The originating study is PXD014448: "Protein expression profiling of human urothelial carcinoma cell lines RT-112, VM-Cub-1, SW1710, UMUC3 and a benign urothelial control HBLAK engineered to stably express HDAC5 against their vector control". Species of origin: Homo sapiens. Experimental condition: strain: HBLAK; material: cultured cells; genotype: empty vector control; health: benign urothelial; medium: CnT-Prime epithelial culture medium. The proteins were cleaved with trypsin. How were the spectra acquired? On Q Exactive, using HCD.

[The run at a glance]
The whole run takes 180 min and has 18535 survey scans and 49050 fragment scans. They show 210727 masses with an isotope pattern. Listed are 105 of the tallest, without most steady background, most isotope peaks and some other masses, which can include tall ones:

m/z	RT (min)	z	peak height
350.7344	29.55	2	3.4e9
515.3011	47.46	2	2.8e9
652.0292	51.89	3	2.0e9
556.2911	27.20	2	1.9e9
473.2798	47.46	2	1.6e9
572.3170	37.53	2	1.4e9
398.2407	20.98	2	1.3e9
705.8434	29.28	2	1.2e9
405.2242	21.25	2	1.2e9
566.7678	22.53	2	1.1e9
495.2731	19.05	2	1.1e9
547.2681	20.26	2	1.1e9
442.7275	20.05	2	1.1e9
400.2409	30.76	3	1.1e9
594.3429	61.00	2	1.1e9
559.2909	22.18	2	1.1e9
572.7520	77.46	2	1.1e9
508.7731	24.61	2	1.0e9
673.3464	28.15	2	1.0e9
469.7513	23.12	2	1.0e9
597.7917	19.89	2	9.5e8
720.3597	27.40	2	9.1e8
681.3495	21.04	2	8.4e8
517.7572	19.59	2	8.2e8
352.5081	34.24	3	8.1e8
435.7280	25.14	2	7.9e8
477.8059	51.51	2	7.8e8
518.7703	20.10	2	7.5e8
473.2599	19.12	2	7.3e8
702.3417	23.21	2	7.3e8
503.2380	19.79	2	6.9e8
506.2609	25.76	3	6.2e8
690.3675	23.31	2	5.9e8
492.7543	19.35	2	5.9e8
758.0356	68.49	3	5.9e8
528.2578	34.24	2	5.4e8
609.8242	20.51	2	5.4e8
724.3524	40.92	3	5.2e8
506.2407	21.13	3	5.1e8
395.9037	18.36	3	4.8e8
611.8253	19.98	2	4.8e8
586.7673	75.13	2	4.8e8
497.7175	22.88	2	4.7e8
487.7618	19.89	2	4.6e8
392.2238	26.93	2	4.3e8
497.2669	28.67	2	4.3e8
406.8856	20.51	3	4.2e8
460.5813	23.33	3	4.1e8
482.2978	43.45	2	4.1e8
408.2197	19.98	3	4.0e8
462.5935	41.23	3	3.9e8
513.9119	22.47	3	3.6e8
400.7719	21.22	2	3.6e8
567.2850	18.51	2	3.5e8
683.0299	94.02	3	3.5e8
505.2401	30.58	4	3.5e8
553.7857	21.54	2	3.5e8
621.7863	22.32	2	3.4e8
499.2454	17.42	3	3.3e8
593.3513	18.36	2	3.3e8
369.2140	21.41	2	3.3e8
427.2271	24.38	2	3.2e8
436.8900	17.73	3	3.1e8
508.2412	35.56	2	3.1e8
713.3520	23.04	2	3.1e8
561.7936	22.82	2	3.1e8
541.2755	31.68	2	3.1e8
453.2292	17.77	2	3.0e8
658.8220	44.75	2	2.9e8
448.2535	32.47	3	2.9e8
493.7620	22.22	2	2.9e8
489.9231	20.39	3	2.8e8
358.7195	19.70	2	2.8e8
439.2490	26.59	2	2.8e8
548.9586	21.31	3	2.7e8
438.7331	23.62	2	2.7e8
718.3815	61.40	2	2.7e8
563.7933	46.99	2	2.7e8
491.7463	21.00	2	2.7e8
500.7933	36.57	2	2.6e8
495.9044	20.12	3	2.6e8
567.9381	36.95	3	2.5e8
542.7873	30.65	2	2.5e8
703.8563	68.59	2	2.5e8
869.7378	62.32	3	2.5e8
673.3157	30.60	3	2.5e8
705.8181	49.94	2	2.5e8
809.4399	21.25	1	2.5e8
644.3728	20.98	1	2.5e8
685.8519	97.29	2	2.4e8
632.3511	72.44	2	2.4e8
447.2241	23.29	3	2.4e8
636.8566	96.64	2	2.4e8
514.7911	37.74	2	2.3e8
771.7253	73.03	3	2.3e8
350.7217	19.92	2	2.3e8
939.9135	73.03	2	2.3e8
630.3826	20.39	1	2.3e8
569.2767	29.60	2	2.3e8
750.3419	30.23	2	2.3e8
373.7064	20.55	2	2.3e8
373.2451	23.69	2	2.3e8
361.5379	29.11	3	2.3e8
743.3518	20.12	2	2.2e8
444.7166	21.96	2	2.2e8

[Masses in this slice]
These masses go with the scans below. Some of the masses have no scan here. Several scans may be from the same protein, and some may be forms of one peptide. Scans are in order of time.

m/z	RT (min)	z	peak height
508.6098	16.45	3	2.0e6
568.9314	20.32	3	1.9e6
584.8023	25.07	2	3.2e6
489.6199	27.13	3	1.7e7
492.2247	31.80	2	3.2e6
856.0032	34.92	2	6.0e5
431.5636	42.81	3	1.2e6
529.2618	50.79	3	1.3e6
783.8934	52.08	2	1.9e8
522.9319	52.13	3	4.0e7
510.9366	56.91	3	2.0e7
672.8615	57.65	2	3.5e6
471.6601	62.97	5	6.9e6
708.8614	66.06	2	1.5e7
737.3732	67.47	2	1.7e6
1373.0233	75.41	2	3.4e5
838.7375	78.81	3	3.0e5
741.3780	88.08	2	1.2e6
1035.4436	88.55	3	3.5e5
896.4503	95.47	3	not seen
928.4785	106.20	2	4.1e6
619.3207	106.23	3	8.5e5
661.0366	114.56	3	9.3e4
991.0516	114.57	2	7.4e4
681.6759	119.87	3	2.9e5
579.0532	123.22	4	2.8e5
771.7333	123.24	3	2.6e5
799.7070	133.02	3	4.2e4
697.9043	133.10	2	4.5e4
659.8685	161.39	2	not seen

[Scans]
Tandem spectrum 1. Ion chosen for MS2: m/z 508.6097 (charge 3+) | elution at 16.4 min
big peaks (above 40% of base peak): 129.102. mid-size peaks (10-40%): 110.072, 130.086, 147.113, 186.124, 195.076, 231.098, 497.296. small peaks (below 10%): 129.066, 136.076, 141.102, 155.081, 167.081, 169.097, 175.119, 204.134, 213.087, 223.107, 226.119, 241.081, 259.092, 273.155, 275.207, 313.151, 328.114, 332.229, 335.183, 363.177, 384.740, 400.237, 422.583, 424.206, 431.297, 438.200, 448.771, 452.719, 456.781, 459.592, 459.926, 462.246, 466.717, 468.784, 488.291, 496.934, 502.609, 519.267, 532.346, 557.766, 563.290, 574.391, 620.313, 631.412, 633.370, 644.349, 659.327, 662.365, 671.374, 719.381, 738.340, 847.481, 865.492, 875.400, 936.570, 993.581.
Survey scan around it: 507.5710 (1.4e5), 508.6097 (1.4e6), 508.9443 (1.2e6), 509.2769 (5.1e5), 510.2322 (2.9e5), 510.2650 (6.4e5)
Peak assignments: 110.072 -> immonium H, 129.066 -> int. GA, 129.102 -> y1-H2O, 130.086 -> y1-NH3, 147.113 -> y1, 155.081 -> int. PG, 186.124 -> int. GK, 226.119 -> int. PGA, 231.098 -> a2, 241.081 -> b2-H2O, 259.092 -> b2, 273.155 -> int. SGK, 328.114 -> b3-H2O, 332.229 -> y2, 363.177 -> int. PGAH, 384.740 -> y6++, 422.583 -> y12+++, 431.297 -> y3, 438.200 -> b9-H2O++, 448.771 -> y8++, 462.246 -> int. PGAHV, 488.291 -> y9-H2O++, 497.296 -> y9++, 502.609 -> prec-H2O+++, 532.346 -> y4, 563.290 -> int. PGAHVT, 631.412 -> y5, 633.370 -> y12++, 738.340 -> b8-H2O, 875.400 -> b9-H2O, 993.581 -> y9
Likeliest peptide: EESGKPGAHVTVK[Carbamidomethyl]K, moderate
From: Heterogeneous nuclear ribonucleoproteins A2/B1 (HNRNPA2B1, P22626), if the peptide is right

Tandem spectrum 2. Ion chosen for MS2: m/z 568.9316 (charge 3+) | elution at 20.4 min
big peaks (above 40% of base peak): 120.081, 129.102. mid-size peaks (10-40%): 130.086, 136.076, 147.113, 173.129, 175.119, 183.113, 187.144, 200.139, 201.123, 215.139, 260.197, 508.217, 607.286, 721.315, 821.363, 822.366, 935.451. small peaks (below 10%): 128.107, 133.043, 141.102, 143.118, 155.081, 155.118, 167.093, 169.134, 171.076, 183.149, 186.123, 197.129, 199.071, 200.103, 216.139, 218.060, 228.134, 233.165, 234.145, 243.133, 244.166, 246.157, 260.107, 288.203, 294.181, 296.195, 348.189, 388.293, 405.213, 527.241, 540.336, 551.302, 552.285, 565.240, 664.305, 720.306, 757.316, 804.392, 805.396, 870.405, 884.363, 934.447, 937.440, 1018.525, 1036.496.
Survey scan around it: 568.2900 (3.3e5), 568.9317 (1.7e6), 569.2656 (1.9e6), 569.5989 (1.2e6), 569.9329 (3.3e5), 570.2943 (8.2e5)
Peak assignments: 120.081 -> immonium F, 129.102 -> y1-H2O, 130.086 -> y1-NH3, 133.043 -> immonium C(cam), 147.113 -> y1, 234.145 -> y2, 348.189 -> y3, 508.217 -> y4, 527.241 -> b4, 607.286 -> y5, 804.392 -> y7-NH3, 884.363 -> b8, 935.451 -> y8
Likeliest peptide: [Carbamidomethyl]-FNAHGDANTIVC[Carbamidomethyl]NSK, moderate
From: Galectin-1 (LGALS1, P09382), if the peptide is right

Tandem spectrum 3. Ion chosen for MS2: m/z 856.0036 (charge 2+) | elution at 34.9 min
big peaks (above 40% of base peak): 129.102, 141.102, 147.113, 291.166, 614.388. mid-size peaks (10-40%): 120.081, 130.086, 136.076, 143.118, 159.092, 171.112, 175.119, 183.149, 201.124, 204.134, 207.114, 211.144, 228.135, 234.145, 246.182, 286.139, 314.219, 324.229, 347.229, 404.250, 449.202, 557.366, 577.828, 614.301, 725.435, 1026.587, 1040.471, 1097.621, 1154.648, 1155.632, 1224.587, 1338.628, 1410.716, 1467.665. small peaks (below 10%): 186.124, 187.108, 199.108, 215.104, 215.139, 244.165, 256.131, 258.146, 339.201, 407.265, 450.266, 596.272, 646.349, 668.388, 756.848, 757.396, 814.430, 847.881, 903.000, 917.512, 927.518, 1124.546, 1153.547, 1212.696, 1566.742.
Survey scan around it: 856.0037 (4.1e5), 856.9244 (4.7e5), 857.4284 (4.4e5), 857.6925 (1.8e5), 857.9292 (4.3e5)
Peak assignments: 129.102 -> y1-H2O, 130.086 -> y1-NH3, 147.113 -> y1, 234.145 -> y2, 314.219 -> b2, 324.229 -> int. PII, 339.201 -> int. QPI, 347.229 -> y3, 557.366 -> y5, 577.828 -> b9++, 814.430 -> b6, 927.518 -> b7, 1026.587 -> b8, 1154.648 -> b9
Likeliest peptide: K[Carbamidomethyl]KELEEIVQPIISK, very low; else [Carbamidomethyl]-KKELEEIVQPIISK, very low; else KK[Carbamidomethyl]ELEEIVQPIISK, very low
Positional isomers that this scan does not fully resolve.
From: Endoplasmic reticulum chaperone BiP (HSPA5, P11021), if the peptide is right

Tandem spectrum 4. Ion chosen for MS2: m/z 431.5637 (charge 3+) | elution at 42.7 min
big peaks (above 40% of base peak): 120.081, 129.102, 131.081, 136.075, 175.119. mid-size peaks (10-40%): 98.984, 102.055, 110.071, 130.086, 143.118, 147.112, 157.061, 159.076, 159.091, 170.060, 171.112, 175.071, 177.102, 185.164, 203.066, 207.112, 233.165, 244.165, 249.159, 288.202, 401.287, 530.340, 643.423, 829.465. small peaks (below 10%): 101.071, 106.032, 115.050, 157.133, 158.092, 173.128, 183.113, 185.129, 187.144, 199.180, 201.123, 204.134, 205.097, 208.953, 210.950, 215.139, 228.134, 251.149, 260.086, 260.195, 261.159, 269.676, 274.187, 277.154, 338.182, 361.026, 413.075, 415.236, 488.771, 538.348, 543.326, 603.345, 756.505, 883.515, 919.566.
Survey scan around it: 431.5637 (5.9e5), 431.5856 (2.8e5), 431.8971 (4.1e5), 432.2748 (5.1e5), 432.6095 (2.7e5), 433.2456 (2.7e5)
Peak assignments: 110.071 -> immonium H, 120.081 -> immonium F, 131.081 -> a2, 158.092 -> y1-NH3, 159.076 -> b2, 175.119 -> y1, 269.676 -> y4++, 288.202 -> y2, 401.287 -> y3, 415.236 -> y7++, 488.771 -> y8++, 538.348 -> y4, 829.465 -> y7
Likeliest peptide: SAASFGSFHLIR, very high
From: DNA-binding protein RFX2 (RFX2, P48378) (or a close relative)
Probably mixed in: SDGIYIINLKR/3 at m/z 431.25, with 203.066 -> b2, 260.086 -> b3, 530.340 -> y4, 643.423 -> y5, 756.505 -> y6, 919.566 -> y7

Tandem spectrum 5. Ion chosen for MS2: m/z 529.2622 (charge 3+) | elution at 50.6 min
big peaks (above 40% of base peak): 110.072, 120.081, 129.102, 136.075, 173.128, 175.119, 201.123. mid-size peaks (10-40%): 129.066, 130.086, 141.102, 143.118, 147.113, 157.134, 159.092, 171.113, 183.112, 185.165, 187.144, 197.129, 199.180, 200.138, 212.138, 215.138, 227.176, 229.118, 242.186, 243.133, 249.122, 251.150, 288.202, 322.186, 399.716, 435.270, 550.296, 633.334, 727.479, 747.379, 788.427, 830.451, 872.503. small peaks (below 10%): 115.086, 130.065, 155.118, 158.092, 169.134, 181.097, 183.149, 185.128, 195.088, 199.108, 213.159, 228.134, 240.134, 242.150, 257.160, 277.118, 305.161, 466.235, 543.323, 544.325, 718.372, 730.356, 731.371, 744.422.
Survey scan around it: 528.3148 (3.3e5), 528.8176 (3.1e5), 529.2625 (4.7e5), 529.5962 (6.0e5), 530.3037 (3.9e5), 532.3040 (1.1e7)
Peak assignments: 120.081 -> b2-H2O++, 129.066 -> b1, 158.092 -> y1-NH3, 175.119 -> y1, 240.134 -> b2-NH3, 257.160 -> b2, 305.161 -> y2-NH3, 322.186 -> y2, 435.270 -> y3, 550.296 -> y4, 633.334 -> y5-CH4SO, 747.379 -> y6-CH4SO
Likeliest peptide: [Carbamidomethyl]-AKFEELNM[Oxidation]DLFR, low
From: Endoplasmic reticulum chaperone BiP (HSPA5, P11021), if the peptide is right

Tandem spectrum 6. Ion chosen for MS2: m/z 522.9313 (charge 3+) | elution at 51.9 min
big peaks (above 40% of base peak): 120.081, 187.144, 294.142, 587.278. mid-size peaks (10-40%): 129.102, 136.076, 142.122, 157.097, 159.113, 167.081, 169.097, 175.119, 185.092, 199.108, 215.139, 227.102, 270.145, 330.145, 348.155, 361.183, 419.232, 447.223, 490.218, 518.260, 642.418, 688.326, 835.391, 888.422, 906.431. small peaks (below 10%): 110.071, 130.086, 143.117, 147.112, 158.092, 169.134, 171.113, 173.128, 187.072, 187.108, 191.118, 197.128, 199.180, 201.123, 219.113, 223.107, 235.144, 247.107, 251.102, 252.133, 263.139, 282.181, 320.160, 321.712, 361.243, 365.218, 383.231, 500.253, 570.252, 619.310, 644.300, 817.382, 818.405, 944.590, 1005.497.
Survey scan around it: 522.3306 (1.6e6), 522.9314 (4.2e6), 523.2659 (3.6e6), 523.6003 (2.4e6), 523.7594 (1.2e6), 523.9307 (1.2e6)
Peak assignments: 120.081 -> immonium F, 136.076 -> immonium Y, 143.117 -> int. VA-CO, 157.097 -> int. PS-CO, 158.092 -> y1-NH3, 167.081 -> int. PS-H2O, 171.113 -> int. VA, 175.119 -> y1, 185.092 -> int. PS, 187.072 -> int. EG, 187.144 -> a2, 191.118 -> int. AF-CO, 197.128 -> b2-H2O, 199.108 -> int. TP, 215.139 -> b2, 219.113 -> int. AF, 223.107 -> int. SY-CO, 227.102 -> int. PE, 235.144 -> int. YV-CO, 251.102 -> int. SY, 263.139 -> int. YV, 294.142 -> y5++, 320.160 -> int. AFT, 330.145 -> int. PSY-H2O, 348.155 -> int. PSY, 361.183 -> y3, 447.223 -> int. PSYV, 518.260 -> int. PSYVA, 570.252 -> y5-NH3, 587.278 -> y5, 688.326 -> y6, 817.382 -> y7-H2O, 835.391 -> y7, 888.422 -> y8-H2O, 906.431 -> y8, 1005.497 -> y9
Likeliest peptide: ITPSYVAFTPEGER, very high
From: Endoplasmic reticulum chaperone BiP (HSPA5, P11021)

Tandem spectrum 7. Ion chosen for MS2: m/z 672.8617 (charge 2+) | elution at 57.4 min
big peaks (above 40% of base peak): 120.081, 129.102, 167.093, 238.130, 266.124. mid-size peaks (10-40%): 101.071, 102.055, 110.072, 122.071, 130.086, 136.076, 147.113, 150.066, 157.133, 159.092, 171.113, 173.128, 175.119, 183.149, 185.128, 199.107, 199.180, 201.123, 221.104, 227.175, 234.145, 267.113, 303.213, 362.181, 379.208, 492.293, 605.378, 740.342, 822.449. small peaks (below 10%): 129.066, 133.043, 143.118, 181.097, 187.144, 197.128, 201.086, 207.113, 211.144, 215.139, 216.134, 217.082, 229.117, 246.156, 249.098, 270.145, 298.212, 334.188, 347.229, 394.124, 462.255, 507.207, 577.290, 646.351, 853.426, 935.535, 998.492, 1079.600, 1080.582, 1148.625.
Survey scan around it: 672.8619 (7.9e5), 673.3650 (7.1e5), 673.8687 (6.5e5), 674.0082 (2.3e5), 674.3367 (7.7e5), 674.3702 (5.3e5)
Peak assignments: 110.072 -> immonium H, 129.102 -> y1-H2O, 130.086 -> y1-NH3, 136.076 -> immonium Y, 147.113 -> y1, 157.133 -> int. AL-CO, 167.093 -> a1, 173.128 -> int. LS-CO, 185.128 -> int. AL, 199.180 -> int. LI-CO, 201.123 -> int. LS, 216.134 -> y2-H2O, 227.175 -> int. LI, 229.117 -> int. DL, 234.145 -> y2, 238.130 -> a2, 266.124 -> b2, 298.212 -> int. ALI, 347.229 -> y3, 379.208 -> b3, 394.124 -> int. YDD, 462.255 -> y4, 492.293 -> b4, 507.207 -> int. IYDD, 577.290 -> y5, 605.378 -> b5, 740.342 -> y6, 853.426 -> y7, 998.492 -> b8, 1079.600 -> y9
Likeliest peptide: [Carbamidomethyl]-HALIIYDDLSK, low; else H[Carbamidomethyl]ALIIYDDLSK, very low
Positional isomers that this scan does not fully resolve.
From: ATP synthase F(1) complex subunit alpha, mitochondrial (ATP5F1A, P25705), if the peptide is right

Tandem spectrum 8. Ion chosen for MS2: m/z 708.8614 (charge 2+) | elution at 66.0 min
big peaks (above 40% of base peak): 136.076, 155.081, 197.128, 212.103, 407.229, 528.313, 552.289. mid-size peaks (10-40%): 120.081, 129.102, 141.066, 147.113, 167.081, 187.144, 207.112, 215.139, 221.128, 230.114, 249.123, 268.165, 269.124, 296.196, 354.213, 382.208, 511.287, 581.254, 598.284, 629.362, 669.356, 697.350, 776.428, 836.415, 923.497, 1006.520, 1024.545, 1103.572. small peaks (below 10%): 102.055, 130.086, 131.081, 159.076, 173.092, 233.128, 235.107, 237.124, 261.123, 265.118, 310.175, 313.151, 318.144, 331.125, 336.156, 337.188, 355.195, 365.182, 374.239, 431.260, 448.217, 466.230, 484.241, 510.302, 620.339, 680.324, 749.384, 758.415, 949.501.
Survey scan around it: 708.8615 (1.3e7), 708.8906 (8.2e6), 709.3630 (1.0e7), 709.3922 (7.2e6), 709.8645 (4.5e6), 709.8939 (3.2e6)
Peak assignments: 120.081 -> immonium F, 129.102 -> y1-H2O, 130.086 -> y1-NH3, 131.081 -> a2, 136.076 -> immonium Y, 141.066 -> b2-H2O, 147.113 -> y1, 159.076 -> b2, 212.103 -> b3-H2O, 230.114 -> b3, 269.124 -> int. PGN, 318.144 -> int. TAY-H2O, 336.156 -> int. TAY, 374.239 -> y3, 382.208 -> int. PGNL, 431.260 -> y4, 511.287 -> y5-NH3, 528.313 -> y5, 629.362 -> y6, 758.415 -> y7-H2O, 776.428 -> y7, 923.497 -> y8, 1024.545 -> y9
Likeliest peptide: GTAYTFFTPGNLK, very high
From: Probable ATP-dependent RNA helicase DDX17 (DDX17, Q92841)
Probably mixed in: LTVPGLSENVPYK/2 at m/z 708.89, with 215.139 -> b2, 310.175 -> y2, 407.229 -> y3, 620.339 -> y5, 749.384 -> y6, 836.415 -> y7, 949.501 -> y8, 1006.520 -> y9, 1103.572 -> y10

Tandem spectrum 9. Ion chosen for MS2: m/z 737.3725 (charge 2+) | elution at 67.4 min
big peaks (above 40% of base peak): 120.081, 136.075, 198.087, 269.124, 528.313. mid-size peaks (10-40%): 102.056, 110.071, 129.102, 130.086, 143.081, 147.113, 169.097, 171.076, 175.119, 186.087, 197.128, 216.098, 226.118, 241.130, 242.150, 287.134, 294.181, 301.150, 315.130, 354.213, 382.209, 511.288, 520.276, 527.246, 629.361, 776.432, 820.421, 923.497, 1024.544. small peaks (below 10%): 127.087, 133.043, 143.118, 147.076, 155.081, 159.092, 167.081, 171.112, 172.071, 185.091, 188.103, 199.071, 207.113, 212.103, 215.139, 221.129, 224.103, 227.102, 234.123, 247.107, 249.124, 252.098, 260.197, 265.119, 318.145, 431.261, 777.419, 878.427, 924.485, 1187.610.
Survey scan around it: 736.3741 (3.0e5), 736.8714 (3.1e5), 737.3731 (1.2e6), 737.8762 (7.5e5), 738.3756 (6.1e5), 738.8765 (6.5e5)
Against scan 8, this peptide measures about 57.02 Da heavier. Recurring here: that scan's y1, y4, y5, y6, y7, y8 and y9. Shifted by that mass: that scan's b2 to 216.098, b3 to 287.134.
Peak assignments: 120.081 -> immonium F, 127.087 -> int. PG-CO, 129.102 -> y1-H2O, 130.086 -> y1-NH3, 136.075 -> immonium Y, 147.113 -> y1, 155.081 -> int. PG, 172.071 -> int. GN, 188.103 -> a2, 198.087 -> b2-H2O, 216.098 -> b2, 221.129 -> int. TF-CO, 247.107 -> int. YT-H2O, 249.124 -> int. TF, 260.197 -> y2, 265.119 -> int. YT, 269.124 -> b3-H2O, 287.134 -> b3, 382.209 -> int. PGNL, 431.261 -> y4, 511.288 -> y5-NH3, 528.313 -> y5, 629.361 -> y6, 776.432 -> y7, 923.497 -> y8, 1024.544 -> y9, 1187.610 -> y10
Likeliest peptide: [Carbamidomethyl]-GTAYTFFTPGNLK, moderate
From: Probable ATP-dependent RNA helicase DDX17 (DDX17, Q92841), if the peptide is right

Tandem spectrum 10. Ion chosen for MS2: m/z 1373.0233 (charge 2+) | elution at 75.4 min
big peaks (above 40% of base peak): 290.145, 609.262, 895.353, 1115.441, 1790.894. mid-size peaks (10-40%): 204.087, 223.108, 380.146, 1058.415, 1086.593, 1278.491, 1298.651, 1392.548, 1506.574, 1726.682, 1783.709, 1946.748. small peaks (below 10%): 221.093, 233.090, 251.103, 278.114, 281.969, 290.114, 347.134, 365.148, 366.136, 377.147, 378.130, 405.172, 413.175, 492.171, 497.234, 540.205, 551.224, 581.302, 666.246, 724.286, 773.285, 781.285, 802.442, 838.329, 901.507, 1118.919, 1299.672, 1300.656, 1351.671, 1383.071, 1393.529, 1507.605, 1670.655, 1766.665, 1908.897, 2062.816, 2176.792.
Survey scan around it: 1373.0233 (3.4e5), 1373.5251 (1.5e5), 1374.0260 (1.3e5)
Peak assignments: 221.093 -> int. YG, 223.108 -> int. SY-CO, 233.090 -> int. SY-H2O, 251.103 -> int. SY, 278.114 -> int. YN, 290.114 -> b3-H2O, 290.145 -> y2, 347.134 -> b4-H2O, 365.148 -> b4, 377.147 -> int. GGFD, 378.130 -> int. FDD, 405.172 -> y3, 551.224 -> b6-H2O, 609.262 -> y5, 666.246 -> b7-H2O, 724.286 -> y6, 781.285 -> b8-H2O, 838.329 -> y7, 895.353 -> y8, 1058.415 -> y9, 1115.441 -> y10, 1278.491 -> y11, 1392.548 -> y12, 1506.574 -> y13, 1726.682 -> y15, 1766.665 -> y16-NH3, 1783.709 -> y16, 1946.748 -> y17, 2176.792 -> y19
Likeliest peptide: GSYGGFDDYGGYNNYGYGNDGFDDR, very high
From: a variant or close relative of Heterogeneous nuclear ribonucleoprotein H3 (HNRNPH3, P31942)

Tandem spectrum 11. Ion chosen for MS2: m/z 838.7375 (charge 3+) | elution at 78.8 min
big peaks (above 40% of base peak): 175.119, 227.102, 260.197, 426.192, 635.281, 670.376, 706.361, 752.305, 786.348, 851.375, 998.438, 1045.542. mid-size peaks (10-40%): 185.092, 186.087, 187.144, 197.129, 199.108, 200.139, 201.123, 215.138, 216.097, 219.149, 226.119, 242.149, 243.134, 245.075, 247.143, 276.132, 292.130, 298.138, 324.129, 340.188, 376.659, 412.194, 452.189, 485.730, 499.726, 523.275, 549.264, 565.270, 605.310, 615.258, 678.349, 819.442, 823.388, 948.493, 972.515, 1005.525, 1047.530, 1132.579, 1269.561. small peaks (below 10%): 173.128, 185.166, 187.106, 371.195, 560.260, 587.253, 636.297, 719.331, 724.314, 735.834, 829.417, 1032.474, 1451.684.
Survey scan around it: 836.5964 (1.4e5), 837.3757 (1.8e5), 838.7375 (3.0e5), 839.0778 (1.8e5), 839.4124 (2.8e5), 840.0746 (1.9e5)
Peak assignments: 173.128 -> int. LS-CO, 185.092 -> int. SP, 187.144 -> int. IT-CO, 197.129 -> int. IT-H2O, 199.108 -> int. PE-CO, 201.123 -> int. LS, 215.138 -> int. IT, 216.097 -> b2, 219.149 -> int. VF-CO, 227.102 -> int. PE, 243.134 -> int. EI, 245.075 -> int. ED, 247.143 -> int. VF, 260.197 -> y2, 340.188 -> int. PEI, 376.659 -> b6++, 426.192 -> b7++, 499.726 -> b8++, 523.275 -> y9++, 549.264 -> b9++, 587.253 -> a5, 605.310 -> y5, 615.258 -> b5, 635.281 -> b11++, 706.361 -> y6, 724.314 -> a6, 752.305 -> b6, 819.442 -> y7, 823.388 -> a7, 851.375 -> b7, 948.493 -> y8, 998.438 -> b8, 1045.542 -> y9, 1132.579 -> y10, 1269.561 -> b11, 1451.684 -> b13-H2O
Likeliest peptide: SQDHFHVFVGDLSPEITTEDIK, high
From: Cytotoxic granule associated RNA binding protein TIA1 (TIA1, P31483)

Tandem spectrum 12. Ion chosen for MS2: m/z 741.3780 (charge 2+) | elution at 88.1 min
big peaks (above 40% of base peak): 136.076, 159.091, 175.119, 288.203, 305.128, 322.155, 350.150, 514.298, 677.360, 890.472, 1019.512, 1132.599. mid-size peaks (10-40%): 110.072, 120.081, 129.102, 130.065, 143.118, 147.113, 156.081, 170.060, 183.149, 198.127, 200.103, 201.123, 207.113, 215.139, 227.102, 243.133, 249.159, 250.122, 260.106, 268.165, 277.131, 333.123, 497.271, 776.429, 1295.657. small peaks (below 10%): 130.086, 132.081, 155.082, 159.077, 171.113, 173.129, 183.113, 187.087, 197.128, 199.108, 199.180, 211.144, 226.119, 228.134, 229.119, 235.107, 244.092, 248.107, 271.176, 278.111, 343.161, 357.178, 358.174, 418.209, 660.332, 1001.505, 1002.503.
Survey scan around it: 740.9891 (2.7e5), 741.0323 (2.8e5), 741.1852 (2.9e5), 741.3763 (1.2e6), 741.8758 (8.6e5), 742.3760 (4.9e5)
Peak assignments: 136.076 -> immonium Y, 159.091 -> immonium W, 175.119 -> y1, 199.108 -> int. PE-CO, 215.139 -> int. LE-CO, 227.102 -> int. PE, 243.133 -> int. LE, 244.092 -> int. EN, 271.176 -> y2-NH3, 288.203 -> y2, 322.155 -> a2, 343.161 -> int. ENV, 350.150 -> b2, 357.178 -> int. LEN, 497.271 -> y4-NH3, 514.298 -> y4, 660.332 -> y5-NH3, 677.360 -> y5, 776.429 -> y6, 890.472 -> y7, 1001.505 -> y8-H2O, 1002.503 -> y8-H2O isotope, 1019.512 -> y8, 1132.599 -> y9, 1295.657 -> y10
Likeliest peptide: WYLENVYPELR, very high
From: Polypeptide N-acetylgalactosaminyltransferase 2 (GALNT2, Q10471)

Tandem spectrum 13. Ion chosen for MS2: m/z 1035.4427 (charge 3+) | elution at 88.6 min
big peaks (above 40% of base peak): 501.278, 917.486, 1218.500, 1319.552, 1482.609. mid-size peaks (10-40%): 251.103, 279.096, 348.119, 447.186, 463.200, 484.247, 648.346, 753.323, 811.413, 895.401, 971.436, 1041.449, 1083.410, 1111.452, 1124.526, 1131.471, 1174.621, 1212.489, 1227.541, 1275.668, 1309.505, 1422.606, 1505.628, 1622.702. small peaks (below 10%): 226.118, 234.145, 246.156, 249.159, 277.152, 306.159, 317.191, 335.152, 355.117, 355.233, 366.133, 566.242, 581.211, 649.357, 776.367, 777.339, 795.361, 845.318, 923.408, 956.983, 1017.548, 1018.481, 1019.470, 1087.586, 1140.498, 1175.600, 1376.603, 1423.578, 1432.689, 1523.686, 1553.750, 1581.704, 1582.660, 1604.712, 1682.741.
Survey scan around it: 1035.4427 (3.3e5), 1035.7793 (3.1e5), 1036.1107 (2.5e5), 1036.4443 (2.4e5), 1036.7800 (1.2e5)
Peak assignments: 246.156 -> y2, 251.103 -> a2, 279.096 -> b2, 317.191 -> y3, 348.119 -> b3-H2O, 355.117 -> int. GHC[Carbamidomethyl], 366.133 -> b3, 447.186 -> b4-H2O, 484.247 -> y5-NH3, 501.278 -> y5, 566.242 -> b5, 648.346 -> y6, 753.323 -> b13-H2O++, 811.413 -> y7, 971.436 -> y8, 1083.410 -> b9, 1131.471 -> y9, 1218.500 -> y10, 1309.505 -> b11, 1319.552 -> y11, 1422.606 -> b12, 1482.609 -> y12, 1505.628 -> b13-H2O, 1581.704 -> y13, 1604.712 -> b14-H2O, 1622.702 -> b14, 1682.741 -> y14
Likeliest peptide: DYSVTYGHC[Carbamidomethyl]PEITVYTSC[Carbamidomethyl]C[Carbamidomethyl]YFPSAAR, very high
From: Carboxypeptidase D (CPD, O75976)

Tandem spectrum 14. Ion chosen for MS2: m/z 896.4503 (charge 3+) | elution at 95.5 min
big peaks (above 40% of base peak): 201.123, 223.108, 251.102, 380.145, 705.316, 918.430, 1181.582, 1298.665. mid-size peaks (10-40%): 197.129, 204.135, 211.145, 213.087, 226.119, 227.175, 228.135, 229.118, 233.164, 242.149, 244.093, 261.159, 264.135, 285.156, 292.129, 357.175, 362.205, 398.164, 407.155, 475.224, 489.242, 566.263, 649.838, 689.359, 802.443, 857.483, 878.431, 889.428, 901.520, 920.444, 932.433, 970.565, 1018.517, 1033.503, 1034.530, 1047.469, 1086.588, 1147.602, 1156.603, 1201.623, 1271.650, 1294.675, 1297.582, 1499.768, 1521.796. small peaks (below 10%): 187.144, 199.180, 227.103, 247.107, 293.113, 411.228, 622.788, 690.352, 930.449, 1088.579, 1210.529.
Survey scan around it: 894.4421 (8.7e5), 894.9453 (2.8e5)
Peak assignments: 705.316 -> y6, 889.428 -> prec-H2O+++, 918.430 -> y8, 920.444 -> b7, 1033.503 -> b8, 1047.469 -> y9, 1210.529 -> y10, 1297.582 -> y11
Likeliest peptide: ELQKEYEILLQSYENVSNEAER with an M+3 precursor, high
From: Golgin subfamily B member 1 (GOLGB1, Q14789)

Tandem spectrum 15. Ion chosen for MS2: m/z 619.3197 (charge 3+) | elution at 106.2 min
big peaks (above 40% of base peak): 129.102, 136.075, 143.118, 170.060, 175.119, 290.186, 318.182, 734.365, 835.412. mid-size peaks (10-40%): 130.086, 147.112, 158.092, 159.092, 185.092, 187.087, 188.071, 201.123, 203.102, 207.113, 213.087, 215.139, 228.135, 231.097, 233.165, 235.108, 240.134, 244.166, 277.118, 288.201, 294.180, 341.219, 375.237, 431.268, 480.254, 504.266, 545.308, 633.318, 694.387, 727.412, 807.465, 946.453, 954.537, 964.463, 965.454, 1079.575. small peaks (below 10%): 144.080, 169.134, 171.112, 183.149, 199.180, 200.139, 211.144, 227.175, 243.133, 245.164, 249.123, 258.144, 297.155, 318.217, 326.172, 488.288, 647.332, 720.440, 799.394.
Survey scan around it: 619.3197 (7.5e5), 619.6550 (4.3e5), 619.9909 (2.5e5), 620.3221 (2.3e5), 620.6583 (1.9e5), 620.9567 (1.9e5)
Peak assignments: 143.118 -> a1, 158.092 -> y1-NH3, 171.112 -> b1, 175.119 -> y1, 185.092 -> int. TT-H2O, 201.123 -> int. LS, 203.102 -> int. TT, 207.113 -> int. SF-CO, 213.087 -> int. ET-H2O, 228.135 -> int. IGG, 231.097 -> int. ET, 235.108 -> int. SF, 240.134 -> int. GLS-H2O, 249.123 -> int. FE-CO, 258.144 -> int. GLS, 277.118 -> int. FE, 288.201 -> y2, 290.186 -> a2, 318.182 -> b2, 341.219 -> int. IGGL, 375.237 -> y3, 431.268 -> b3, 488.288 -> b4, 545.308 -> b5, 633.318 -> y5, 647.332 -> y11-H2O++, 727.412 -> b7-H2O, 734.365 -> y6, 835.412 -> y7, 946.453 -> y8-H2O, 964.463 -> y8
Likeliest peptide: [Carbamidomethyl]-LFIGGLSFETTEESLR, high
From: Heterogeneous nuclear ribonucleoproteins A2/B1 (HNRNPA2B1, P22626)

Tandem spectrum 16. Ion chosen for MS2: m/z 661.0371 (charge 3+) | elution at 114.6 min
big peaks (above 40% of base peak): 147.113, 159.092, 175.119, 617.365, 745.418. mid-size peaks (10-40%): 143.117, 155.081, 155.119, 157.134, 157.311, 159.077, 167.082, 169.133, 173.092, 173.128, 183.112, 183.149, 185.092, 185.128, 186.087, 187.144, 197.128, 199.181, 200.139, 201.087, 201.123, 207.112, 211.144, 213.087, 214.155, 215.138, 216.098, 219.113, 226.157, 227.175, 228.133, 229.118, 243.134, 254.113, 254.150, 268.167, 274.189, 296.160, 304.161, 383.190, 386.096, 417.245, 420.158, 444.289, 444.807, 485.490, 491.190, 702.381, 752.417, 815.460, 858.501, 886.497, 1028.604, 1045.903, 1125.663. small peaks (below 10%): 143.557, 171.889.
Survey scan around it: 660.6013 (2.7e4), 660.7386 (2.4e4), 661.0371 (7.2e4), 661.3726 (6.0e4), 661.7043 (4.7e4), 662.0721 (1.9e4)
Peak assignments: 173.092 -> a2, 175.119 -> y1, 201.087 -> b2, 268.167 -> int. PGL, 296.160 -> b3-H2O, 304.161 -> y2, 417.245 -> y3, 617.365 -> y5, 745.418 -> y6, 858.501 -> y7, 1028.604 -> y9, 1125.663 -> y10
Likeliest peptide: EALASLPSSPGLLQSLLER, very high
From: Lysine-specific demethylase 5C (KDM5C, P41229)

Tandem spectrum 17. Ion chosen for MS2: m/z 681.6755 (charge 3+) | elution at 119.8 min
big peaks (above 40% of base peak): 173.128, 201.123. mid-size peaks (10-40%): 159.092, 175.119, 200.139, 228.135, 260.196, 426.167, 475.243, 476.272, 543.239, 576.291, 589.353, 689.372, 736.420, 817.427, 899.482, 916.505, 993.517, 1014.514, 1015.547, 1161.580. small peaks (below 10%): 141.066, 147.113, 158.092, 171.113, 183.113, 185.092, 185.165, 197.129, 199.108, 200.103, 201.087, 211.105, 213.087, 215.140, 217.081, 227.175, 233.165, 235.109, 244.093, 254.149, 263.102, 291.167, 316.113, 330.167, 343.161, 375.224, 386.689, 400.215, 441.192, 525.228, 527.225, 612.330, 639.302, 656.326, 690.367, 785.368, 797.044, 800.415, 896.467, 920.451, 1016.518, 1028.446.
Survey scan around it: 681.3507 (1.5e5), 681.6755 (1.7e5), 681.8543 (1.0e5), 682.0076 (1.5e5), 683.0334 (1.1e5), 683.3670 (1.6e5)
Peak assignments: 158.092 -> y1-NH3, 159.092 -> immonium W, 175.119 -> y1, 200.139 -> a2, 228.135 -> b2, 316.113 -> int. AED, 343.161 -> int. NEV, 400.215 -> y6-H2O++, 475.243 -> y3, 525.228 -> b5-H2O, 543.239 -> b5, 576.291 -> y4, 656.326 -> b6, 689.372 -> y5, 785.368 -> b7, 800.415 -> y6-NH3, 817.427 -> y6, 899.482 -> y7-NH3, 916.505 -> y7, 1028.446 -> b9
Likeliest peptide: [Carbamidomethyl]-GLAEDIENEVVQITWNR, moderate
From: 116 kDa U5 small nuclear ribonucleoprotein component (EFTUD2, Q15029), if the peptide is right

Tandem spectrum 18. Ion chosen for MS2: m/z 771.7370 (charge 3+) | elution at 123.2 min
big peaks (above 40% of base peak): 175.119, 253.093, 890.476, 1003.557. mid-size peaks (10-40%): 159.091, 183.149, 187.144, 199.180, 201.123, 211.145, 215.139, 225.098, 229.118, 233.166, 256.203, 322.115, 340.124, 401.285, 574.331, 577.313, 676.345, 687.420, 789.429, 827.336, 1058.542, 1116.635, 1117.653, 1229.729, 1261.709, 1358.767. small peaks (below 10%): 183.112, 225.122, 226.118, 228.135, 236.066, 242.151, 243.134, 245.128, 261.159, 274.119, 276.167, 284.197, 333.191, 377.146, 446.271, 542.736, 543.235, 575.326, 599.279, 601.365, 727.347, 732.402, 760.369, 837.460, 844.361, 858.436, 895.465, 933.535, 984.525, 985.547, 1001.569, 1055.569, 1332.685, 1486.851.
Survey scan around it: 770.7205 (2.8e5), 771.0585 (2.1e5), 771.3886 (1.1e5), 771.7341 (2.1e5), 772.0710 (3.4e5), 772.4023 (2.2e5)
Peak assignments: 175.119 -> y1, 187.144 -> int. LT-CO, 201.123 -> int. DL-CO, 215.139 -> int. LT, 225.098 -> a2, 225.122 -> int. EL-H2O, 229.118 -> int. DL, 243.134 -> int. EL, 253.093 -> b2, 322.115 -> b3-H2O, 340.124 -> b3, 401.285 -> y3, 542.736 -> b9++, 543.235 -> b9++ isotope, 599.279 -> b10++, 676.345 -> y5, 789.429 -> y6, 827.336 -> b7, 890.476 -> y7, 985.547 -> y8-H2O, 1003.557 -> y8, 1116.635 -> y9, 1229.729 -> y10, 1358.767 -> y11, 1486.851 -> y12
Likeliest peptide: DHSPDQFKELILTLC[Carbamidomethyl]DLIR, very high
From: Enoyl-[acyl-carrier-protein] reductase, mitochondrial (MECR, Q9BV79)

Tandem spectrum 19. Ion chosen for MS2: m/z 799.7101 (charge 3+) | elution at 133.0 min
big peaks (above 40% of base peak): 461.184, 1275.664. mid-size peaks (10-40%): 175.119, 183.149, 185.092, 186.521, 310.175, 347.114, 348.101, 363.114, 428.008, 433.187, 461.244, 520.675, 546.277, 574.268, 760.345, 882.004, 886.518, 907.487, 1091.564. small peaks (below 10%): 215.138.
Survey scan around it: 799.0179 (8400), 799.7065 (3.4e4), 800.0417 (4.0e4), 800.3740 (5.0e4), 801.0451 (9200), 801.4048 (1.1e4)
Peak assignments: 185.092 -> int. PS, 310.175 -> y2, 347.114 -> int. WC[Carbamidomethyl], 348.101 -> b3, 363.114 -> int. C[Carbamidomethyl]MA, 433.187 -> a4, 461.184 -> b4, 546.277 -> a5, 574.268 -> b5, 760.345 -> b6, 907.487 -> y8, 1091.564 -> y10, 1275.664 -> y12
Likeliest peptide: C[Pyro-carbamidomethyl]GFLLWC[Carbamidomethyl]MAPSPSNGAELLYK, low
From: Receptor expression-enhancing protein 5 (REEP5, Q00765), if the peptide is right

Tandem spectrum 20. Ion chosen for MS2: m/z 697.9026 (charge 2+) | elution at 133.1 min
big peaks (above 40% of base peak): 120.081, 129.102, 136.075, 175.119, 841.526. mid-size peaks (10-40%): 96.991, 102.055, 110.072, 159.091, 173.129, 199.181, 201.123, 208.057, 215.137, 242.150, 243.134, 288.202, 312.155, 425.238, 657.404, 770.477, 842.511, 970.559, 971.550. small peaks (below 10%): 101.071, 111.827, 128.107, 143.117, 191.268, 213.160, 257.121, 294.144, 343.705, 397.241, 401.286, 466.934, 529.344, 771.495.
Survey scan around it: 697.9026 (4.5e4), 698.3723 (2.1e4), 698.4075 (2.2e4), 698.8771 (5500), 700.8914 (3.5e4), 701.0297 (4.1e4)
Peak assignments: 101.071 -> immonium Q, 102.055 -> immonium E, 175.119 -> y1, 288.202 -> y2, 294.144 -> b3-H2O, 312.155 -> b3, 397.241 -> a4, 401.286 -> y3, 425.238 -> b4, 529.344 -> y4, 657.404 -> y5, 770.477 -> y6, 841.526 -> y7, 970.559 -> y8
Likeliest peptide: [Gln->pyro-Glu]-QTVLEALQQLIR, very high
From: Ubiquitin carboxyl-terminal hydrolase BAP1 (BAP1, Q92560)

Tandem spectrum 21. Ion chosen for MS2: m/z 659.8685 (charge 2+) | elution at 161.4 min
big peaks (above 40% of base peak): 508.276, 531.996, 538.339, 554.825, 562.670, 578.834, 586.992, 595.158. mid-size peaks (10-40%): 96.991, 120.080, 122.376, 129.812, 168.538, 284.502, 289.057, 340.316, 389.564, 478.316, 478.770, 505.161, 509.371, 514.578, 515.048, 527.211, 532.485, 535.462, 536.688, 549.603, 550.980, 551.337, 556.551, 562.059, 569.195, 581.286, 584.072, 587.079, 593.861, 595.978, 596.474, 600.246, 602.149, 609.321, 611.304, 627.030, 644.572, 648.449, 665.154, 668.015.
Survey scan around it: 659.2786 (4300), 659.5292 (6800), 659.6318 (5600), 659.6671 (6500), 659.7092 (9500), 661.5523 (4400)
Peak assignments: 120.080 -> immonium F, 581.286 -> y5
Likeliest peptide: RHKTTIFTDAK with an M+1 precursor, low
From: Elongin-B (ELOB, Q15370), if the peptide is right

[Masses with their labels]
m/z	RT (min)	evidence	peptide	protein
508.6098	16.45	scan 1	EESGKPGAHVTVK[Carbamidomethyl]K (uncertain)	HNRNPA2B1, if the peptide is right
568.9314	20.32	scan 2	[Carbamidomethyl]-FNAHGDANTIVC[Carbamidomethyl]NSK (uncertain)	LGALS1, if the peptide is right
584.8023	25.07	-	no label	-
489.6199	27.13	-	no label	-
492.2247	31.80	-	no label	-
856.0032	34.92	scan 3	K[Carbamidomethyl]KELEEIVQPIISK (only a guess)	HSPA5, if the peptide is right
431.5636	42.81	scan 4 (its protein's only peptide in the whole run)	SAASFGSFHLIR	RFX2 (or a close relative) (rests on one peptide)
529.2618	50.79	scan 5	[Carbamidomethyl]-AKFEELNM[Oxidation]DLFR (uncertain)	HSPA5, if the peptide is right
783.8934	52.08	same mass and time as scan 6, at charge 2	ITPSYVAFTPEGER	HSPA5
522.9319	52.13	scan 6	ITPSYVAFTPEGER	HSPA5
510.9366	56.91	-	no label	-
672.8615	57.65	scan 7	[Carbamidomethyl]-HALIIYDDLSK (uncertain)	ATP5F1A, if the peptide is right
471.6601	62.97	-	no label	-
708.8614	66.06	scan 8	GTAYTFFTPGNLK	DDX17
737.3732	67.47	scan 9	[Carbamidomethyl]-GTAYTFFTPGNLK (uncertain)	DDX17, if the peptide is right
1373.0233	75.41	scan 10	GSYGGFDDYGGYNNYGYGNDGFDDR	a variant or close relative of HNRNPH3
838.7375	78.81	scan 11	SQDHFHVFVGDLSPEITTEDIK	TIA1
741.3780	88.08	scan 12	WYLENVYPELR	GALNT2
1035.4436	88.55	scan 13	DYSVTYGHC[Carbamidomethyl]PEITVYTSC[Carbamidomethyl]C[Carbamidomethyl]YFPSAAR	CPD
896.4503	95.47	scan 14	ELQKEYEILLQSYENVSNEAER with an M+3 precursor	GOLGB1
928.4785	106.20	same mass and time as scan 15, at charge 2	[Carbamidomethyl]-LFIGGLSFETTEESLR	HNRNPA2B1
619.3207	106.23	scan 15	[Carbamidomethyl]-LFIGGLSFETTEESLR	HNRNPA2B1
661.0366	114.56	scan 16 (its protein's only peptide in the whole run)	EALASLPSSPGLLQSLLER	KDM5C (rests on one peptide)
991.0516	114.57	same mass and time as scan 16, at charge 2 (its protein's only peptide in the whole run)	EALASLPSSPGLLQSLLER	KDM5C (rests on one peptide)
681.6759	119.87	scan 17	[Carbamidomethyl]-GLAEDIENEVVQITWNR (uncertain)	EFTUD2, if the peptide is right
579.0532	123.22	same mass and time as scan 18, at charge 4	DHSPDQFKELILTLC[Carbamidomethyl]DLIR	MECR
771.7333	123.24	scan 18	DHSPDQFKELILTLC[Carbamidomethyl]DLIR	MECR
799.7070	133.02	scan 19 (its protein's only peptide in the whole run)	C[Pyro-carbamidomethyl]GFLLWC[Carbamidomethyl]MAPSPSNGAELLYK (only a guess)	REEP5, if the peptide is right (rests on one peptide)
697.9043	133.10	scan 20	[Gln->pyro-Glu]-QTVLEALQQLIR	BAP1
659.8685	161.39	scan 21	RHKTTIFTDAK with an M+1 precursor (only a guess)	ELOB, if the peptide is right